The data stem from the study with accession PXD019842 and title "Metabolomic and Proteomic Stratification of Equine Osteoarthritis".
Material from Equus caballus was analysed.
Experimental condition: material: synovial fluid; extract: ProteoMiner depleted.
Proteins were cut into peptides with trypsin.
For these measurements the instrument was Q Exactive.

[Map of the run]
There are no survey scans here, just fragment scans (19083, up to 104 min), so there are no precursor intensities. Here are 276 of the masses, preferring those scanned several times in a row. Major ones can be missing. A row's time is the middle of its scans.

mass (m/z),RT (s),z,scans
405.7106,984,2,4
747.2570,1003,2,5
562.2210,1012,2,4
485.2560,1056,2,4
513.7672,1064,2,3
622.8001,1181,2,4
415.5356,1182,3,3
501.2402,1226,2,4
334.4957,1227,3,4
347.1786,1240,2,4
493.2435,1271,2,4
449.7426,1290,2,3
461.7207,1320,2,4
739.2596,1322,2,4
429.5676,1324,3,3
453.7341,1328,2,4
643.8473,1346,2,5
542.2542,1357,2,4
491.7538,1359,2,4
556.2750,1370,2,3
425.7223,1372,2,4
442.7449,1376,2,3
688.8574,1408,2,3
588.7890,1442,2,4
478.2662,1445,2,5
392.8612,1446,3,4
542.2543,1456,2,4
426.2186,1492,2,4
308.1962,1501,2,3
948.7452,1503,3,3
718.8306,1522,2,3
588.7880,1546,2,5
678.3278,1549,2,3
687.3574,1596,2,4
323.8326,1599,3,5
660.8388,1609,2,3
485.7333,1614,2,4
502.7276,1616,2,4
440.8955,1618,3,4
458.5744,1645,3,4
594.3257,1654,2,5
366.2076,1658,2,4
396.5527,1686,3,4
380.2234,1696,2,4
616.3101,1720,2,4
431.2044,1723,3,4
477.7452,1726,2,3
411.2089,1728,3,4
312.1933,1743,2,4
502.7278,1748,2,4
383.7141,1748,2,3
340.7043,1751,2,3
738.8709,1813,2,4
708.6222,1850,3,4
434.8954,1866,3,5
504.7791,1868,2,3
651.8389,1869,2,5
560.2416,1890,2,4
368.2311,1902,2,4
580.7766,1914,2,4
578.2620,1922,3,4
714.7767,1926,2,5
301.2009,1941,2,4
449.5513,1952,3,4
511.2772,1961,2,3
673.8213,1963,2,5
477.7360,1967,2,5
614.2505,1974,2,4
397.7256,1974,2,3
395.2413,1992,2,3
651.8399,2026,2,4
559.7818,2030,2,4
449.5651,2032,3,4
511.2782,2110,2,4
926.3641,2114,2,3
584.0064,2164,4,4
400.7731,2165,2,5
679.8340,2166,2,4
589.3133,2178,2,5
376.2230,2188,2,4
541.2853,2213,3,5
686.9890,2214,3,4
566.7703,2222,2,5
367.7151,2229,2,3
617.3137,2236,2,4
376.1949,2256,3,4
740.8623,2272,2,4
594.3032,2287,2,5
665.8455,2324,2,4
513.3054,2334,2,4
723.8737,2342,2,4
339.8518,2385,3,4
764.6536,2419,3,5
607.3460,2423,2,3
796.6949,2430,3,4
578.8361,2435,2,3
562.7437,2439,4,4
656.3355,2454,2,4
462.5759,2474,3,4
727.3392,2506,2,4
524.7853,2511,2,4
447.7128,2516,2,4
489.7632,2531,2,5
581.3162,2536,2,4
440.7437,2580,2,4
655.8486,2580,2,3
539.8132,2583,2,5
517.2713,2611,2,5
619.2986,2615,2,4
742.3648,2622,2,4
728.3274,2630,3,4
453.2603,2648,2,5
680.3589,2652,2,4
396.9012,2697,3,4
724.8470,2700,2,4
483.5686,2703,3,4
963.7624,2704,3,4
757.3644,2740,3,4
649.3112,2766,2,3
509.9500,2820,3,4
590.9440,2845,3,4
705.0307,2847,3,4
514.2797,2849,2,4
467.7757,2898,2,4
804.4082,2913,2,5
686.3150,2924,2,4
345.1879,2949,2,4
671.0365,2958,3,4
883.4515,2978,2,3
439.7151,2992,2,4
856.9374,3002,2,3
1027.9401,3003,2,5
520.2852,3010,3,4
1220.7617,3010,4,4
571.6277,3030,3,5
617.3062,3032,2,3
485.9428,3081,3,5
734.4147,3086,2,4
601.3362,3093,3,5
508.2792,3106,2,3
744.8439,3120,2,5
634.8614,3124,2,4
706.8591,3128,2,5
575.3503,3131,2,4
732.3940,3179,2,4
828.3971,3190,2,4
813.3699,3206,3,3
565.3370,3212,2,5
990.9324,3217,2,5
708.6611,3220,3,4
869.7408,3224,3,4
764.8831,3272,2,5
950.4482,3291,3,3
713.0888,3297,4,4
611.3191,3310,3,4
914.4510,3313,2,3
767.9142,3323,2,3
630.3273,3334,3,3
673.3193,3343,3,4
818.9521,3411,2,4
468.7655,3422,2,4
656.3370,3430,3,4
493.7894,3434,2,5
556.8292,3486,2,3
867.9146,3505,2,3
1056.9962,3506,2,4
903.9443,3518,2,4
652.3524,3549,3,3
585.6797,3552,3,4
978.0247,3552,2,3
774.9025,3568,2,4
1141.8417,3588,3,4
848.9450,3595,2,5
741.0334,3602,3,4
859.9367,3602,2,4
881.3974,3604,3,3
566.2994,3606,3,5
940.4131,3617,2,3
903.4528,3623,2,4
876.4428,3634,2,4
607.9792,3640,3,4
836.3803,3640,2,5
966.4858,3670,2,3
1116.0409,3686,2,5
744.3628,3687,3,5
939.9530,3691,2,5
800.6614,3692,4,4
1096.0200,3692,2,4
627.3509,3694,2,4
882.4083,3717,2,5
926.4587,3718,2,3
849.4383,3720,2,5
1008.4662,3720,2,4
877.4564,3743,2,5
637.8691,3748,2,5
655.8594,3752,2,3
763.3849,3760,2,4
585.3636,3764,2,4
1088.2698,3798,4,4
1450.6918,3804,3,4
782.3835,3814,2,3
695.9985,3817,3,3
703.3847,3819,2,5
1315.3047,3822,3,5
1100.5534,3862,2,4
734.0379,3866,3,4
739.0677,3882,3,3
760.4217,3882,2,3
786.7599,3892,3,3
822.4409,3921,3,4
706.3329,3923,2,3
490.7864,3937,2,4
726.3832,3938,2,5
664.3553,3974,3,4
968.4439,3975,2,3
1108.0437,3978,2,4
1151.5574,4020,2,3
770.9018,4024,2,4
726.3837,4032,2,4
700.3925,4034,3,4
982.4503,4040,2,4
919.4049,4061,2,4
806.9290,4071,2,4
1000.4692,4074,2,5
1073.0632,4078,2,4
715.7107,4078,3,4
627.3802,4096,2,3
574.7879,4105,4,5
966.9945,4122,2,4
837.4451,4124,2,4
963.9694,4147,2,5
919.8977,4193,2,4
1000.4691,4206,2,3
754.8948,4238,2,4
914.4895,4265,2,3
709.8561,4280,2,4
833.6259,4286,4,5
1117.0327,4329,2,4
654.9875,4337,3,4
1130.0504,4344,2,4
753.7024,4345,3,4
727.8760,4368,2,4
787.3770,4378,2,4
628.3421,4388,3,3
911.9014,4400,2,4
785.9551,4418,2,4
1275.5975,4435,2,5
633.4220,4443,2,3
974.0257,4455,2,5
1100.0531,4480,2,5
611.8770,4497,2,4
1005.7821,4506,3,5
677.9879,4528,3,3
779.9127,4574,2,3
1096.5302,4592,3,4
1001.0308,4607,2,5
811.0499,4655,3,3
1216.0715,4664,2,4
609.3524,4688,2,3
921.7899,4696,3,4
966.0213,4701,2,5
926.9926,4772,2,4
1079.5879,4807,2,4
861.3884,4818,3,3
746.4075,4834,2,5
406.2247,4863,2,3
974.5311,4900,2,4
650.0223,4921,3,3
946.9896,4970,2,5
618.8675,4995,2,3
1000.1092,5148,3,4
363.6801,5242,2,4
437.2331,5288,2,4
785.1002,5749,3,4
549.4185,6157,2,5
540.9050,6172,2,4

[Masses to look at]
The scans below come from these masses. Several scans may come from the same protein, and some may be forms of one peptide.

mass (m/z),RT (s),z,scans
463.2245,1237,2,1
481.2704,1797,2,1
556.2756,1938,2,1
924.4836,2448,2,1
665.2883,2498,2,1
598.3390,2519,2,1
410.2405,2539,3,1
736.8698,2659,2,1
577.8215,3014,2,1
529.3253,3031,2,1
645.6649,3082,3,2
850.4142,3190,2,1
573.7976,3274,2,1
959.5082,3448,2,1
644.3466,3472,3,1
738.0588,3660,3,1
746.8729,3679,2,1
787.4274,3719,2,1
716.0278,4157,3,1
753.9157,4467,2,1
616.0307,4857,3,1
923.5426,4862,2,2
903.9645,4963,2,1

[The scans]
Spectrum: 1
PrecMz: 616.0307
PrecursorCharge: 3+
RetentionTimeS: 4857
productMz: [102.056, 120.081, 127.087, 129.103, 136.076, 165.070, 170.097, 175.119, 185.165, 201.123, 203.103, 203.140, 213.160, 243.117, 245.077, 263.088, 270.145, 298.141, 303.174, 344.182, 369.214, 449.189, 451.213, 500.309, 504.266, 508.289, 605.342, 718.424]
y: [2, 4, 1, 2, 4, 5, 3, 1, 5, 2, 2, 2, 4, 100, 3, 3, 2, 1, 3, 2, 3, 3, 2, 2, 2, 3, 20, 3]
Possible identities:
1. VLSSIVSSLELLPYGLR (90%)
Peaks accounted for:
mz,ion
605.342,y(5)
185.165,a(2)
213.160,b(2)
136.076,Imm-Y
718.424,y(6)
303.174,y(5)++
508.289,y(4)
369.214,b(4)-H2O
102.056,Imm-E
500.309,b(5)
175.119,y(1)

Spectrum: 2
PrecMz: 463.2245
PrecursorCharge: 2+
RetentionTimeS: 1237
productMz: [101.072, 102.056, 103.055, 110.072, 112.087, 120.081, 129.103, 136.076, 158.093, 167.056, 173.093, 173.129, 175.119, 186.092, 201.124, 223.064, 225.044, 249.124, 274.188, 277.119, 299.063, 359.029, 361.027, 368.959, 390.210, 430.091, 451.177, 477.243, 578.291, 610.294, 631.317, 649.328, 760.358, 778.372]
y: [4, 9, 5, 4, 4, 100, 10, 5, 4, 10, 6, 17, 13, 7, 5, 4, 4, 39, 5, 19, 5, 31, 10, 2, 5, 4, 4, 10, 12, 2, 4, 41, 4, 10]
Possible identities:
1. FEATSSGAR (99%)
Peaks accounted for:
mz,ion
120.081,Imm-F
649.328,y(7)
249.124,a(2)
277.119,b(2)
175.119,y(1)
578.291,y(6)
477.243,y(5)
778.372,y(8)
102.056,Imm-E
173.093,int. AT
390.210,y(4)
158.093,y(1)-NH3
112.087,Imm-R-NH3
631.317,y(7)-H2O
760.358,y(8)-H2O

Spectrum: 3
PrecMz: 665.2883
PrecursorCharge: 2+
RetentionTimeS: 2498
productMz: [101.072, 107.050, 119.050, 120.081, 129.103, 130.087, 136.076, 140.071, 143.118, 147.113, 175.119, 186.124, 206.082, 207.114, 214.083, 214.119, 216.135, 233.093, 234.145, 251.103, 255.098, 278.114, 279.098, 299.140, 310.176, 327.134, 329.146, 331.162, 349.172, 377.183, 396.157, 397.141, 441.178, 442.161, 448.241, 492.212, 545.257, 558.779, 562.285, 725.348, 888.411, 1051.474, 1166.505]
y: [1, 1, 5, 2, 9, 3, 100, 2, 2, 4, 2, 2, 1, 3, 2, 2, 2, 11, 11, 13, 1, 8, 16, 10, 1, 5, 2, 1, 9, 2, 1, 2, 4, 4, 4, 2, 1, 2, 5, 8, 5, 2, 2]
Possible identities:
1. YDYYYNVDSK (99%)
Peaks accounted for:
mz,ion
136.076,Imm-Y
279.098,b(2)
251.103,a(2)
234.145,y(2)
299.140,int. YY-CO
129.103,y(1)-H2O
349.172,y(3)
278.114,int. YN
725.348,y(6)
888.411,y(7)
562.285,y(5)
327.134,int. YY
147.113,y(1)
442.161,b(3)
448.241,y(4)
441.178,int. YYN
130.087,y(1)-NH3
186.124,int. NV-CO
1051.474,y(8)
214.119,int. NV
329.146,int. NVD
216.135,y(2)-H2O
1166.505,y(9)
492.212,int. YNVD
377.183,int. YNV
331.162,y(3)-H2O
545.257,y(5)-NH3

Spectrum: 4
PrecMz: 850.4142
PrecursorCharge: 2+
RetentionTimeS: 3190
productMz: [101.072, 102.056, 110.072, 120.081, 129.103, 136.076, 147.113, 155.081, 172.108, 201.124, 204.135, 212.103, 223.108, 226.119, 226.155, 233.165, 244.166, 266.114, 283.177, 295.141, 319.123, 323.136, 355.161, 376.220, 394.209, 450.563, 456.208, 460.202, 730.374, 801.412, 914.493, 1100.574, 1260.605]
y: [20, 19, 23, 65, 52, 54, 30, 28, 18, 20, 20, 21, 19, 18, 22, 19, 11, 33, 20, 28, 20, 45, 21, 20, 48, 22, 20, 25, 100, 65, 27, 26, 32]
Possible identities:
1. EGPGVC(+57.02)WLAPEQTAGK (99%)
Peaks accounted for:
mz,ion
730.374,y(7)
801.412,y(8)
129.103,y(1)-H2O
323.136,b(4)-H2O
266.114,b(3)-H2O
1260.605,y(11)
147.113,y(1)
155.081,int. GP
914.493,y(9)
1100.574,y(10)
460.202,int. C(+57.02)WL
355.161,int. PEQ
212.103,int. GPG
101.072,Imm-Q
456.208,int. PEQT
376.220,y(4)
204.135,y(2)
102.056,a(1)

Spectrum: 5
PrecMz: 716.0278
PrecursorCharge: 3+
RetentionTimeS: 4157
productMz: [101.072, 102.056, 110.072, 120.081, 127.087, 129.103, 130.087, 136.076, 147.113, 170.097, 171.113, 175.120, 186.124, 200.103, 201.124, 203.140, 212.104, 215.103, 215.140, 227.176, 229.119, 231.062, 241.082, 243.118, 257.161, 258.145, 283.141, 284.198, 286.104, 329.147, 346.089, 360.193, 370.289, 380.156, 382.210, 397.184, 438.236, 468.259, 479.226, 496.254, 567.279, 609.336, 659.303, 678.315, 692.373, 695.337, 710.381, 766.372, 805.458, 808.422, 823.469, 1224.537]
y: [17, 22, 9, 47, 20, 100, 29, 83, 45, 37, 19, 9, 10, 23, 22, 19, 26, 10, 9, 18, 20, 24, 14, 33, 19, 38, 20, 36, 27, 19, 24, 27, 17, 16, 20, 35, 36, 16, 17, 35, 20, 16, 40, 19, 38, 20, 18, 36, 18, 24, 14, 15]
Possible identities:
1. NPNAVLTLVDDDLAQEYQK (99%)
Peaks accounted for:
mz,ion
129.103,y(1)-H2O
136.076,Imm-Y
147.113,y(1)
258.145,y(2)-NH3
692.373,b(7)-H2O
284.198,int. AVL
766.372,y(6)
438.236,y(3)
397.184,b(4)
496.254,b(5)
130.087,y(1)-NH3
212.104,b(2)
346.089,int. DDD
231.062,int. DD
200.103,int. AQ
102.056,Imm-E
201.124,int. DL-CO
695.337,y(5)
229.119,int. DL
382.210,int. PNAV
567.279,y(4)
283.141,int. PNA
678.315,y(5)-NH3
329.147,int. AQE
171.113,int. AV
257.161,y(2)-H2O
805.458,b(8)-H2O
710.381,b(7)
479.226,b(5)-NH3
101.072,Imm-Q
609.336,b(6)
380.156,b(4)-NH3
468.259,a(5)
1224.537,y(10)
823.469,b(8)
215.103,int. VD
215.140,int. LT

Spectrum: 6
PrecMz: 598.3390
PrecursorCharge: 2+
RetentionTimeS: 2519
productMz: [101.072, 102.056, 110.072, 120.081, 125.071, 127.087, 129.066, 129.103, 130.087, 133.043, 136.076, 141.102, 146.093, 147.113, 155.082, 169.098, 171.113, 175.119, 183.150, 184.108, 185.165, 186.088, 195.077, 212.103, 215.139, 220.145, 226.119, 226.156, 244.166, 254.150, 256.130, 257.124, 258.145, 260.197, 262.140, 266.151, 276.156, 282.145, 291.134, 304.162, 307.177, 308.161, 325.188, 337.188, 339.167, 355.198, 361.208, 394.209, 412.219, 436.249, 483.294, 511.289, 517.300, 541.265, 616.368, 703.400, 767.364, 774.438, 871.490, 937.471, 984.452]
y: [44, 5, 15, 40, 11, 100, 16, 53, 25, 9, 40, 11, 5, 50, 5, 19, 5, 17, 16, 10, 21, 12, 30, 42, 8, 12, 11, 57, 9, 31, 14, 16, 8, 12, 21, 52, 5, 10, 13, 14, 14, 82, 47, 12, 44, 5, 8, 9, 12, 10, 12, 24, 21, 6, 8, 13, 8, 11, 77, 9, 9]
Possible identities:
1. NPLPASVGVVDK (99%)
Peaks accounted for:
mz,ion
308.161,b(3)-NH3
871.490,y(9)
129.103,y(1)-H2O
147.113,y(1)
325.188,b(3)
212.103,b(2)
195.077,b(2)-NH3
130.087,y(1)-NH3
511.289,int. PASVGV
517.300,y(5)
262.140,y(2)
256.130,int. PAS
307.177,b(3)-H2O
703.400,y(7)
412.219,int. PASVG
774.438,y(8)
184.108,a(2)
436.249,y(9)++
616.368,y(6)
361.208,y(3)
258.145,int. ASV
355.198,int. PASV

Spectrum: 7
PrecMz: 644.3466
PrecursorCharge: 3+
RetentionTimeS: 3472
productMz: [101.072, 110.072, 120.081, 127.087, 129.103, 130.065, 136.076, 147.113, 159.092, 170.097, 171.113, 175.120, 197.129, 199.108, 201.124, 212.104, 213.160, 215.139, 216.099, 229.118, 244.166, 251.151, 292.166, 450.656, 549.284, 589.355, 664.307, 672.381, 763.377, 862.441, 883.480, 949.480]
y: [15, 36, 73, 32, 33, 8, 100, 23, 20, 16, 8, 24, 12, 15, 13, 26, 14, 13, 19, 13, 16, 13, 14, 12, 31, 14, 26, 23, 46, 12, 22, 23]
Possible identities:
1. AFRVPTPNVSVVDLTC(+57.02)R (99%)
Peaks accounted for:
mz,ion
120.081,Imm-F
763.377,y(6)
549.284,y(4)
664.307,y(5)
175.120,y(1)
672.381,b(6)
949.480,y(8)
883.480,b(8)
862.441,y(7)

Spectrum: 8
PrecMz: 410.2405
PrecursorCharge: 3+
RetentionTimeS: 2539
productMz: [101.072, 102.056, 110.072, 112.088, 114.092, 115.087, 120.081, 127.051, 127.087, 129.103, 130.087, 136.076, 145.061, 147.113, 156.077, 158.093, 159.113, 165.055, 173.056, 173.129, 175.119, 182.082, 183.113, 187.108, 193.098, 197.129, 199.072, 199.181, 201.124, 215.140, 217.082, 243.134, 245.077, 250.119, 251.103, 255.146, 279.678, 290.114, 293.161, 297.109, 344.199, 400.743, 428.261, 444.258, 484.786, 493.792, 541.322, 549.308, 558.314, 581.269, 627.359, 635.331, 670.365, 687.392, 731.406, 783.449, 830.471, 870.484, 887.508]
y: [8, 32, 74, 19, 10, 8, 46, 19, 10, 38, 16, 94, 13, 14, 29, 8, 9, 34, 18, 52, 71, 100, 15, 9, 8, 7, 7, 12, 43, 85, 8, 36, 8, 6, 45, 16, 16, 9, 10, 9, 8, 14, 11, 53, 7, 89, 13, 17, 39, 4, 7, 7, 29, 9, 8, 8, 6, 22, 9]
Possible identities:
1. LEVSIENLRR (99%)
Peaks accounted for:
mz,ion
493.792,y(8)++
215.140,a(2)
175.119,y(1)
444.258,y(7)++
558.314,y(9)++
243.134,b(2)
102.056,Imm-E
670.365,y(5)-NH3
870.484,y(7)-NH3
112.088,Imm-R-NH3
549.308,y(9)-H2O++
279.678,y(4)++
400.743,y(6)++
541.322,y(4)-NH3
687.392,y(5)
887.508,y(7)
344.199,y(5)++
158.093,y(1)-NH3
783.449,y(6)-NH3
484.786,y(8)-H2O++

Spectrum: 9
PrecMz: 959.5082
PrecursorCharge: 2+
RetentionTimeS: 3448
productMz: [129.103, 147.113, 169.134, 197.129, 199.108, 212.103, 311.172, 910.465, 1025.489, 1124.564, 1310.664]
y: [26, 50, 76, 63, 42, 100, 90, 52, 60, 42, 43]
Possible identities:
1. VPTPNVSVVDLTC(+47.98)RLEK (35%)
Peaks accounted for:
mz,ion
212.103,int. PN
311.172,int. PNV
169.134,a(2)
197.129,b(2)
1025.489,y(8)
910.465,y(7)
147.113,y(1)
1310.664,y(11)
199.108,int. PT
1124.564,y(9)
129.103,y(1)-H2O

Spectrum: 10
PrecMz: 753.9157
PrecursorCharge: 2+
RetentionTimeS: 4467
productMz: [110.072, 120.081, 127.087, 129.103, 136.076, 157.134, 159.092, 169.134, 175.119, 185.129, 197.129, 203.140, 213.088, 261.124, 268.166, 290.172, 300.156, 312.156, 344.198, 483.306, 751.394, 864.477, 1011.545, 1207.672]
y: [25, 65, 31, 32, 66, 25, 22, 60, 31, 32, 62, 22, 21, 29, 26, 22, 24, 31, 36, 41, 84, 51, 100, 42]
Possible identities:
1. LADPVFIGFC(+57.02)VLR (99%)
Peaks accounted for:
mz,ion
1011.545,y(8)
751.394,y(6)
120.081,Imm-F
197.129,int. PV
169.134,int. PV-CO
864.477,y(7)
1207.672,y(10)
344.198,int. PVF
185.129,b(2)
175.119,y(1)
312.156,int. DPV
157.134,a(2)
300.156,b(3)
213.088,int. DP

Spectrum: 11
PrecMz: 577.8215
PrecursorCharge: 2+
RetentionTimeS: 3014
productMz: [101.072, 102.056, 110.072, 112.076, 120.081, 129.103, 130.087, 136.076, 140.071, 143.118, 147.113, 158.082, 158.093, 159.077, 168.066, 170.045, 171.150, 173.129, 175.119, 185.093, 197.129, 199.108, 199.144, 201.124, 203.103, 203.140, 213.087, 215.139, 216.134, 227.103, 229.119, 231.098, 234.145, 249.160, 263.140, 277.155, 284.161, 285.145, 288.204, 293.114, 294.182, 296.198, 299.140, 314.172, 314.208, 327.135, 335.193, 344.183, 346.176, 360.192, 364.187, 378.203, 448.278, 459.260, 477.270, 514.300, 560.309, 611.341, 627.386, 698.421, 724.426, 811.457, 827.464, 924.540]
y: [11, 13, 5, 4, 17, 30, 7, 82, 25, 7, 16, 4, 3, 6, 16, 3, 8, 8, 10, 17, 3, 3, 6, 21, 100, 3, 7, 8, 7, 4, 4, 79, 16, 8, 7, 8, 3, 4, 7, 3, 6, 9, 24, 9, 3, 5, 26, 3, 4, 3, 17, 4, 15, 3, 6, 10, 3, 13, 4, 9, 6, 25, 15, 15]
Possible identities:
1. TEISLYLTSK (99%)
Peaks accounted for:
mz,ion
203.103,a(2)
136.076,Imm-Y
231.098,b(2)
129.103,y(1)-H2O
335.193,y(3)
811.457,y(7)
201.124,int. IS
364.187,int. SLY
147.113,y(1)
234.145,y(2)
448.278,y(4)
924.540,y(8)
102.056,Imm-E
611.341,y(5)
296.198,int. ISL-H2O
173.129,int. IS-CO
277.155,int. LY
249.160,int. LY-CO
215.139,int. LT
130.087,y(1)-NH3
213.087,b(2)-H2O
216.134,y(2)-H2O
477.270,int. ISLY
724.426,y(6)
378.203,int. YLT
346.176,int. SLY-H2O
197.129,int. LT-H2O
314.208,int. ISL
344.183,b(3)
360.192,int. YLT-H2O

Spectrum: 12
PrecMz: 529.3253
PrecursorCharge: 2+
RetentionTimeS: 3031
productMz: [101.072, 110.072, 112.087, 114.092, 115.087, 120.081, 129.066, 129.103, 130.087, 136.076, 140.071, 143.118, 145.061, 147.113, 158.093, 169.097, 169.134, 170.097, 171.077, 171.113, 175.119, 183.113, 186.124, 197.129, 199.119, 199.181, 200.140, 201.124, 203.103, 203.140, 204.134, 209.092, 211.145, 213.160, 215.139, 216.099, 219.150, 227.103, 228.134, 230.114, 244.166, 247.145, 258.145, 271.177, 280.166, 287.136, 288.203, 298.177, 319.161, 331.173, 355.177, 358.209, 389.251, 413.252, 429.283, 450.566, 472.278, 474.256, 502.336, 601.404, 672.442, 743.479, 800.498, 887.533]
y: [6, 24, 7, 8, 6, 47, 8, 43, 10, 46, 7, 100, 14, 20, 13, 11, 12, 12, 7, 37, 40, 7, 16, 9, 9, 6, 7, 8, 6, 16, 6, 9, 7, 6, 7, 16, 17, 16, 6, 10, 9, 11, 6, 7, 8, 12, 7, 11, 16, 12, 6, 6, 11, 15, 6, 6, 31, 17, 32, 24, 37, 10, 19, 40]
Possible identities:
1. GLSGAAVLTLR (99%)
Peaks accounted for:
mz,ion
143.118,a(2)
887.533,y(9)
175.119,y(1)
672.442,y(6)
171.113,b(2)
502.336,y(4)
601.404,y(5)
800.498,y(8)
216.099,int. SGA
158.093,y(1)-NH3
287.136,int. SGAA
389.251,y(3)
743.479,y(7)
288.203,y(2)
112.087,Imm-R-NH3
271.177,y(2)-NH3
258.145,b(3)

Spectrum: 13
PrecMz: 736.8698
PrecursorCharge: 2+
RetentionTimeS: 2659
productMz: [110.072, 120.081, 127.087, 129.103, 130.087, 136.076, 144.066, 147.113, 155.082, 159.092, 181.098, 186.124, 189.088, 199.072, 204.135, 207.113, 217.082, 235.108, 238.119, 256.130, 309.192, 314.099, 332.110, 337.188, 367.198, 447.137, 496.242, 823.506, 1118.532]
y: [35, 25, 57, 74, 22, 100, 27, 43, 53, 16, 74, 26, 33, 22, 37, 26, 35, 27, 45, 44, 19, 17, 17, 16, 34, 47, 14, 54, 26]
Possible identities:
1. GPTVSASYTLEYGK (99%)
Peaks accounted for:
mz,ion
136.076,Imm-Y
129.103,y(1)-H2O
127.087,a(2)
155.082,b(2)
238.119,b(3)-H2O
256.130,b(3)
147.113,y(1)
204.135,y(2)
367.198,y(3)
1118.532,y(10)
186.124,y(2)-H2O
130.087,y(1)-NH3
337.188,b(4)-H2O
496.242,y(4)

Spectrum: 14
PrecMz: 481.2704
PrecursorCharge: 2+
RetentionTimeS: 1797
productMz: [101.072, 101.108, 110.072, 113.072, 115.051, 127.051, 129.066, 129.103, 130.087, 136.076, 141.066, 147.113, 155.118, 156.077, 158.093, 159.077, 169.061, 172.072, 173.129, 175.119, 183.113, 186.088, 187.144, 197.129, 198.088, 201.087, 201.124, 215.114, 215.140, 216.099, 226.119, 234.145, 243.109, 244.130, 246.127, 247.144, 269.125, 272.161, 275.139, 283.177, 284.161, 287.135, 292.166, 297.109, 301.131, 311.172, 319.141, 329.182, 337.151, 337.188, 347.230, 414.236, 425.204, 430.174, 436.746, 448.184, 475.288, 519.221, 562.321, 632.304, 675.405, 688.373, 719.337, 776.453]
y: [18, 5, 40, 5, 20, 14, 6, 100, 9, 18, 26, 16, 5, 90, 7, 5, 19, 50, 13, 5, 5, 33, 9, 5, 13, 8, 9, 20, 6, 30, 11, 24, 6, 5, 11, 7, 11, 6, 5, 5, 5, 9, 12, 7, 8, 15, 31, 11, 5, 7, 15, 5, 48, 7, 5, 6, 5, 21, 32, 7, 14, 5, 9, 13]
Possible identities:
1. ANTLSQLSK (99%)
Peaks accounted for:
mz,ion
129.103,y(1)-H2O
186.088,b(2)
562.321,y(5)
234.145,y(2)
169.061,b(2)-NH3
101.072,Imm-Q
147.113,y(1)
311.172,int. NTL-H2O
347.230,y(3)
675.405,y(6)
776.453,y(7)
269.125,b(3)-H2O
329.182,int. NTL
287.135,b(3)
130.087,y(1)-NH3
158.093,a(2)
436.746,y(8)-H2O++
101.108,Imm-K
475.288,y(4)

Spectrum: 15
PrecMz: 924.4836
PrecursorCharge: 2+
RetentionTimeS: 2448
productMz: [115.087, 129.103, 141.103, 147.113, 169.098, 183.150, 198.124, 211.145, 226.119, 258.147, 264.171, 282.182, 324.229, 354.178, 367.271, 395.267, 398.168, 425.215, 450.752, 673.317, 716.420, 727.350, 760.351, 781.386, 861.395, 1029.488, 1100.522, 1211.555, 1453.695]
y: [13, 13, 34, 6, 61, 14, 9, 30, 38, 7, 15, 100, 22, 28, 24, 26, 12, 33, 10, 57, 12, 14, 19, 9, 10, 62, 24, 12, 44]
Possible identities:
1. APLLPQQAPATSPGGADEK (99%)
Peaks accounted for:
mz,ion
282.182,b(3)
1029.488,y(11)
169.098,b(2)
673.317,y(7)
1453.695,y(15)
226.119,int. PQ
141.103,a(2)
425.215,int. PQQA
211.145,int. PL
354.178,int. PQQ
395.267,b(4)
367.271,a(4)
1100.522,y(12)
324.229,int. PLL
760.351,y(8)
264.171,b(3)-H2O
183.150,int. PL-CO
727.350,y(15)++
129.103,y(1)-H2O
1211.555,y(13)-NH3
398.168,int. PGGAD
861.395,y(9)
198.124,int. PQ-CO
258.147,y(2)-H2O
147.113,y(1)

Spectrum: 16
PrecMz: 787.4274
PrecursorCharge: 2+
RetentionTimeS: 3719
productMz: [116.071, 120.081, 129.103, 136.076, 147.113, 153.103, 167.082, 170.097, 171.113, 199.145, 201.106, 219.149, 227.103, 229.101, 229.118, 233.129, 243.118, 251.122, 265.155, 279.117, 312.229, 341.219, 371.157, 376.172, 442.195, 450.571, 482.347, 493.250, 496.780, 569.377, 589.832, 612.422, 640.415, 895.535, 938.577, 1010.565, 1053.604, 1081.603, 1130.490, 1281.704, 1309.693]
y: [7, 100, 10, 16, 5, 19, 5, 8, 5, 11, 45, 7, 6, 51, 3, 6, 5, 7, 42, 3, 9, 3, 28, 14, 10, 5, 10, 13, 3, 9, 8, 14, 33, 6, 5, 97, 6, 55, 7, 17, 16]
Possible identities:
1. RVIISAPSADAPMFV (99%)
Peaks accounted for:
mz,ion
120.081,Imm-F
1010.565,b(10)
1081.603,b(11)
229.101,int. PM
201.106,int. PM-CO
265.155,y(2)
640.415,b(6)
371.157,int. PSAD
1281.704,a(13)
1309.693,b(13)
376.172,int. PMF
612.422,a(6)
493.250,y(4)
442.195,int. PSADA
482.347,b(4)
569.377,b(5)
589.832,b(12)++
251.122,int. MF-CO
1053.604,a(11)
895.535,b(9)
496.780,b(10)-H2O++
279.117,int. MF

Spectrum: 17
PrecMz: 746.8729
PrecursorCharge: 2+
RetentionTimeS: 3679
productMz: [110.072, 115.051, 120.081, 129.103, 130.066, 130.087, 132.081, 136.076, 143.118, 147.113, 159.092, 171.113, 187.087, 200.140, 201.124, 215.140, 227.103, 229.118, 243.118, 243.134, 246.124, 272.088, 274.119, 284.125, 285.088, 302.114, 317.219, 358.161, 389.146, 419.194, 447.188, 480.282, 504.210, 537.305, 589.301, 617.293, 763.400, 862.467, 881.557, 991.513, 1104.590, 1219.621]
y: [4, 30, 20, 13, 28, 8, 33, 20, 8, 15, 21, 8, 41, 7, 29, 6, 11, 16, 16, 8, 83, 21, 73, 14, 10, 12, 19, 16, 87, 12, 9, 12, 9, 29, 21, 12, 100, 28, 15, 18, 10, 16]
Possible identities:
1. SWDIEVPEGYGIK (99%)
Peaks accounted for:
mz,ion
763.400,y(7)
389.146,b(3)
246.124,a(2)
274.119,b(2)
537.305,y(5)
201.124,int. DI-CO
862.467,y(8)
159.092,Imm-W
136.076,Imm-Y
317.219,y(3)
991.513,y(9)
358.161,int. DIE
229.118,int. DI
1219.621,y(11)
147.113,y(1)
284.125,int. PEG
129.103,y(1)-H2O
617.293,int. PEGYGI
302.114,int. WD
480.282,y(4)
227.103,int. PE
1104.590,y(10)
504.210,int. PEGYG
447.188,int. PEGY
243.134,int. IE
143.118,int. GI-CO
171.113,int. GI
130.087,y(1)-NH3
215.140,int. IE-CO

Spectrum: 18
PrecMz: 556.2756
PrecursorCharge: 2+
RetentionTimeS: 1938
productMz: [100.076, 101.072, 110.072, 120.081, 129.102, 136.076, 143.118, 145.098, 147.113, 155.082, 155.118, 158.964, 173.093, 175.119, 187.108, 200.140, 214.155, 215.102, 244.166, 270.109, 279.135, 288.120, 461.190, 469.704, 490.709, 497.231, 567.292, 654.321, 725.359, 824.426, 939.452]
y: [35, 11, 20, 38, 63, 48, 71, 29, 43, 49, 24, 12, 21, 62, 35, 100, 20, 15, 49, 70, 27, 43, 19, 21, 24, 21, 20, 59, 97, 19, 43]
Possible identities:
1. ATDVASASSFR (99%)
Peaks accounted for:
mz,ion
725.359,y(7)
270.109,b(3)-H2O
175.119,y(1)
654.321,y(6)
155.082,b(2)-H2O
939.452,y(9)
288.120,b(3)
120.081,Imm-F
187.108,int. DV-CO
145.098,a(2)
173.093,b(2)
567.292,y(5)
824.426,y(8)
215.102,int. DV

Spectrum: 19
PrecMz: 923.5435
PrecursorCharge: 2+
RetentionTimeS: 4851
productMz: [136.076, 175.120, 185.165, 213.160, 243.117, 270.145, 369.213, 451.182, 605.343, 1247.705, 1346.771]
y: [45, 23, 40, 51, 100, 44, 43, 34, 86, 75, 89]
The same neutral mass as scan 1, at another charge and at about the same time. Recurring here: that scan's b(2), y(1) and y(5).
Possible identities:
1. VLSSIVSSLELLPYGLR (90%)
Peaks accounted for:
mz,ion
1346.771,y(12)
605.343,y(5)
1247.705,y(11)
213.160,b(2)
136.076,Imm-Y
369.213,b(4)-H2O
185.165,a(2)
175.120,y(1)

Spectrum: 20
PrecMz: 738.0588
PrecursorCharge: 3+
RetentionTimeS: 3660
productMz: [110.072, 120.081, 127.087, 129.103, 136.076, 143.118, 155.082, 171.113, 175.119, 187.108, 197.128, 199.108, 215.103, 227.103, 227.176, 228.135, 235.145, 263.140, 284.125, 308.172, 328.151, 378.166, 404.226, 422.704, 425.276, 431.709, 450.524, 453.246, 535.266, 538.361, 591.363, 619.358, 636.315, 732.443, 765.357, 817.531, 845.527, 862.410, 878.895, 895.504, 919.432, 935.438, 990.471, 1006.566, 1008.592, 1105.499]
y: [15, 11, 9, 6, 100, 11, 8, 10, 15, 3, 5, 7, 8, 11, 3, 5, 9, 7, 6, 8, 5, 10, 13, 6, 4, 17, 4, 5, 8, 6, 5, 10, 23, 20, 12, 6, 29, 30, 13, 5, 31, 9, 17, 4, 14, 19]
Possible identities:
1. IGHPTLLLYVDAGPETMTQR (99%)
Peaks accounted for:
mz,ion
136.076,Imm-Y
919.432,y(8)
862.410,y(7)
845.527,b(8)
636.315,y(5)
732.443,b(7)
1105.499,y(10)
990.471,y(9)
431.709,y(7)++
175.119,y(1)
110.072,Imm-H
1008.592,b(9)
404.226,y(3)
765.357,y(6)
143.118,a(2)
227.103,int. PE
171.113,b(2)
619.358,b(6)
378.166,int. YVD
127.087,int. GP-CO
235.145,int. YV-CO
308.172,b(3)
535.266,y(4)
155.082,int. GP
215.103,int. VD
263.140,int. YV
199.108,int. PT
422.704,y(7)-H2O++
817.531,a(8)
538.361,int. PTLLL
284.125,int. GPE
328.151,int. PET
591.363,a(6)
425.276,int. PTLL
227.176,int. LL
187.108,int. VD-CO

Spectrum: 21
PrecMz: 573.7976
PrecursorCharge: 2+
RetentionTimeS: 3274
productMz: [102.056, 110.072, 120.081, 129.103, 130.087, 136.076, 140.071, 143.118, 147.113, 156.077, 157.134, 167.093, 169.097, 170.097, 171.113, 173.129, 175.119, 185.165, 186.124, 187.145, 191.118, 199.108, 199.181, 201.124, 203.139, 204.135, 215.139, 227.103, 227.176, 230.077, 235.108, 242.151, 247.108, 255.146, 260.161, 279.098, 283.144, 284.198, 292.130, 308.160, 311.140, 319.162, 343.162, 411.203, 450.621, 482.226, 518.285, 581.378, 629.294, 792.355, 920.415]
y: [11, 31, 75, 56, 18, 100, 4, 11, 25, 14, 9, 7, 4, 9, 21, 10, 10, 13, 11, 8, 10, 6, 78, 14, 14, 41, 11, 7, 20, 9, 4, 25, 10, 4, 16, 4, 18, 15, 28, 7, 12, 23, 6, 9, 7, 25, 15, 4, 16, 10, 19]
Possible identities:
1. LLGAYFYDGK (99%)
Peaks accounted for:
mz,ion
136.076,Imm-Y
199.181,a(2)
120.081,Imm-F
129.103,y(1)-H2O
204.135,y(2)
292.130,int. GAY
482.226,y(4)
147.113,y(1)
242.151,int. LGA
319.162,y(3)
171.113,int. LG
227.176,b(2)
920.415,y(8)
283.144,int. YF-CO
130.087,y(1)-NH3
629.294,y(5)
284.198,b(3)
311.140,int. YF
143.118,int. LG-CO
186.124,y(2)-H2O
792.355,y(6)
235.108,int. AY
279.098,int. YD

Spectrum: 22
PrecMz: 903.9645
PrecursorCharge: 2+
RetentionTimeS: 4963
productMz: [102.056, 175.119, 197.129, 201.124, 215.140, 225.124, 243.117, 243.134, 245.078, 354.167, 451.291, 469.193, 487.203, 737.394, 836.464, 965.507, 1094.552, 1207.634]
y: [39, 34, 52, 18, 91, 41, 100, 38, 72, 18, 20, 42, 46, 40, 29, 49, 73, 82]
Possible identities:
1. EIEDIIEEVTANYIR (99%)
Peaks accounted for:
mz,ion
215.140,a(2)
1207.634,y(10)
1094.552,y(9)
245.078,int. ED
965.507,y(8)
487.203,b(4)
469.193,b(4)-H2O
225.124,b(2)-H2O
737.394,y(6)
102.056,a(1)
243.134,b(2)
175.119,y(1)
836.464,y(7)
354.167,b(3)-H2O
201.124,int. VT

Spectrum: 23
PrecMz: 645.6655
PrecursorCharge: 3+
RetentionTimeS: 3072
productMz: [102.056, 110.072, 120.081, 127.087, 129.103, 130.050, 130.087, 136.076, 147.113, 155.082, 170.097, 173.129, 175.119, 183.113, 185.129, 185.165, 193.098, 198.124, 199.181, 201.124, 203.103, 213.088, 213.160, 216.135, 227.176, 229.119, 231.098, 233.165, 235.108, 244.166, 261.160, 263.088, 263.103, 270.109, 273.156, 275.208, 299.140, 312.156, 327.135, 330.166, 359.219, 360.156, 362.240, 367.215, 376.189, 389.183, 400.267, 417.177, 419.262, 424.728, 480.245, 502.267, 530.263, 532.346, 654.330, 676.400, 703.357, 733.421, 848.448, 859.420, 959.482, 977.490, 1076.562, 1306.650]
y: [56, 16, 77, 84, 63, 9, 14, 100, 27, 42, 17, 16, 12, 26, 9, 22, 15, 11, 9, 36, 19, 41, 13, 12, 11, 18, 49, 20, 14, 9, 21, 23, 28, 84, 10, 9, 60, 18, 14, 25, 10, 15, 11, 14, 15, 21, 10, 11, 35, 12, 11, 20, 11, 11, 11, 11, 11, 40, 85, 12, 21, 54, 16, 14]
Possible identities:
1. GPDFLVTEVEN(+0.98)GGSLGSKK (99%)
Peaks accounted for:
mz,ion
848.448,y(9)
270.109,b(3)
127.087,a(2)
120.081,Imm-F
129.103,y(1)-H2O
102.056,Imm-E
977.490,y(10)
231.098,int. TE
155.082,b(2)
213.088,int. PD
733.421,y(8)
201.124,int. VT
419.262,y(4)
263.103,int. DF
147.113,y(1)
183.113,int. VT-H2O
330.166,int. VTE
185.165,int. LV-CO
261.160,int. FL
389.183,a(4)
959.482,y(10)-H2O
502.267,a(5)
233.165,int. FL-CO
203.103,int. TE-CO
229.119,int. EV
312.156,int. VTE-H2O
173.129,int. VT-CO
1076.562,y(11)
376.189,int. DFL
360.156,int. PDF
130.087,y(1)-NH3
1306.650,y(13)
235.108,int. DF-CO
367.215,y(8)++
213.160,int. LV
424.728,y(9)++
216.135,int. SK
859.420,b(8)
532.346,y(5)
198.124,int. SK-H2O
417.177,b(4)
676.400,y(7)
362.240,y(3)
703.357,y(14)++
530.263,b(5)
480.245,y(10)-H2O++
273.156,int. GSK
275.208,y(2)

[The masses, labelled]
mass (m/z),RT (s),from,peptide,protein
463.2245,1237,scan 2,FEATSSGAR,IQGAP2
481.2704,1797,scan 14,ANTLSQLSK,IQGAP2
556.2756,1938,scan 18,ATDVASASSFR,RNPEP
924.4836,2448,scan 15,APLLPQQAPATSPGGADEK,PSMD2
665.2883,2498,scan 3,YDYYYNVDSK,IQGAP2
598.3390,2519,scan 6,NPLPASVGVVDK,SERBP1
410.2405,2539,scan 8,LEVSIENLRR,IQGAP2
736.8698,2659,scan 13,GPTVSASYTLEYGK,APRT
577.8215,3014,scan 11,TEISLYLTSK,IQGAP2
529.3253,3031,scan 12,GLSGAAVLTLR,RNPEP
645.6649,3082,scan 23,GPDFLVTEVEN(+0.98)GGSLGSKK,PKM
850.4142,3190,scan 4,EGPGVC(+57.02)WLAPEQTAGK,RNPEP
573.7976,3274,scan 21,LLGAYFYDGK,STK10
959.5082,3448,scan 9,VPTPNVSVVDLTC(+47.98)RLEK (only a guess),"GAPDH, if the peptide is right"
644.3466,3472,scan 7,AFRVPTPNVSVVDLTC(+57.02)R,GAPDH
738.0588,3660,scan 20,IGHPTLLLYVDAGPETMTQR,AK1
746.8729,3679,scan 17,SWDIEVPEGYGIK,C1S
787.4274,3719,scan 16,RVIISAPSADAPMFV,GAPDH
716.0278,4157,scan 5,NPNAVLTLVDDDLAQEYQK,IQGAP2
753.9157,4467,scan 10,LADPVFIGFC(+57.02)VLR,UAP1L1
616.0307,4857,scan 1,VLSSIVSSLELLPYGLR,IQGAP2
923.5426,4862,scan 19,VLSSIVSSLELLPYGLR,IQGAP2
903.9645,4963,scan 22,EIEDIIEEVTANYIR,IQGAP2

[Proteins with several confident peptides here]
- Scans 1, 2, 3, 5, 8, 11, 14, 19 and 22: 8 peptides of IQ motif containing GTPase activating protein 2 (IQGAP2, F6V6L8). These scans cover residues 237-255, 608-617, 638-652, 666-674, 1043-1052, 1057-1073 and 1266-1284 of its 1574 residues.
- Scans 4, 12 and 18: 3 peptides of Aminopeptidase B (RNPEP, F6Y2D5). These scans cover residues 68-78, 100-110 and 193-208 of its 697 residues.
- Scans 7 and 16: 2 peptides of Glyceraldehyde-3-phosphate dehydrogenase (GAPDH, A0A9L0SCR2). These scans cover residues 130-144 and 244-260 of its 347 residues. Scan 9 may belong here too.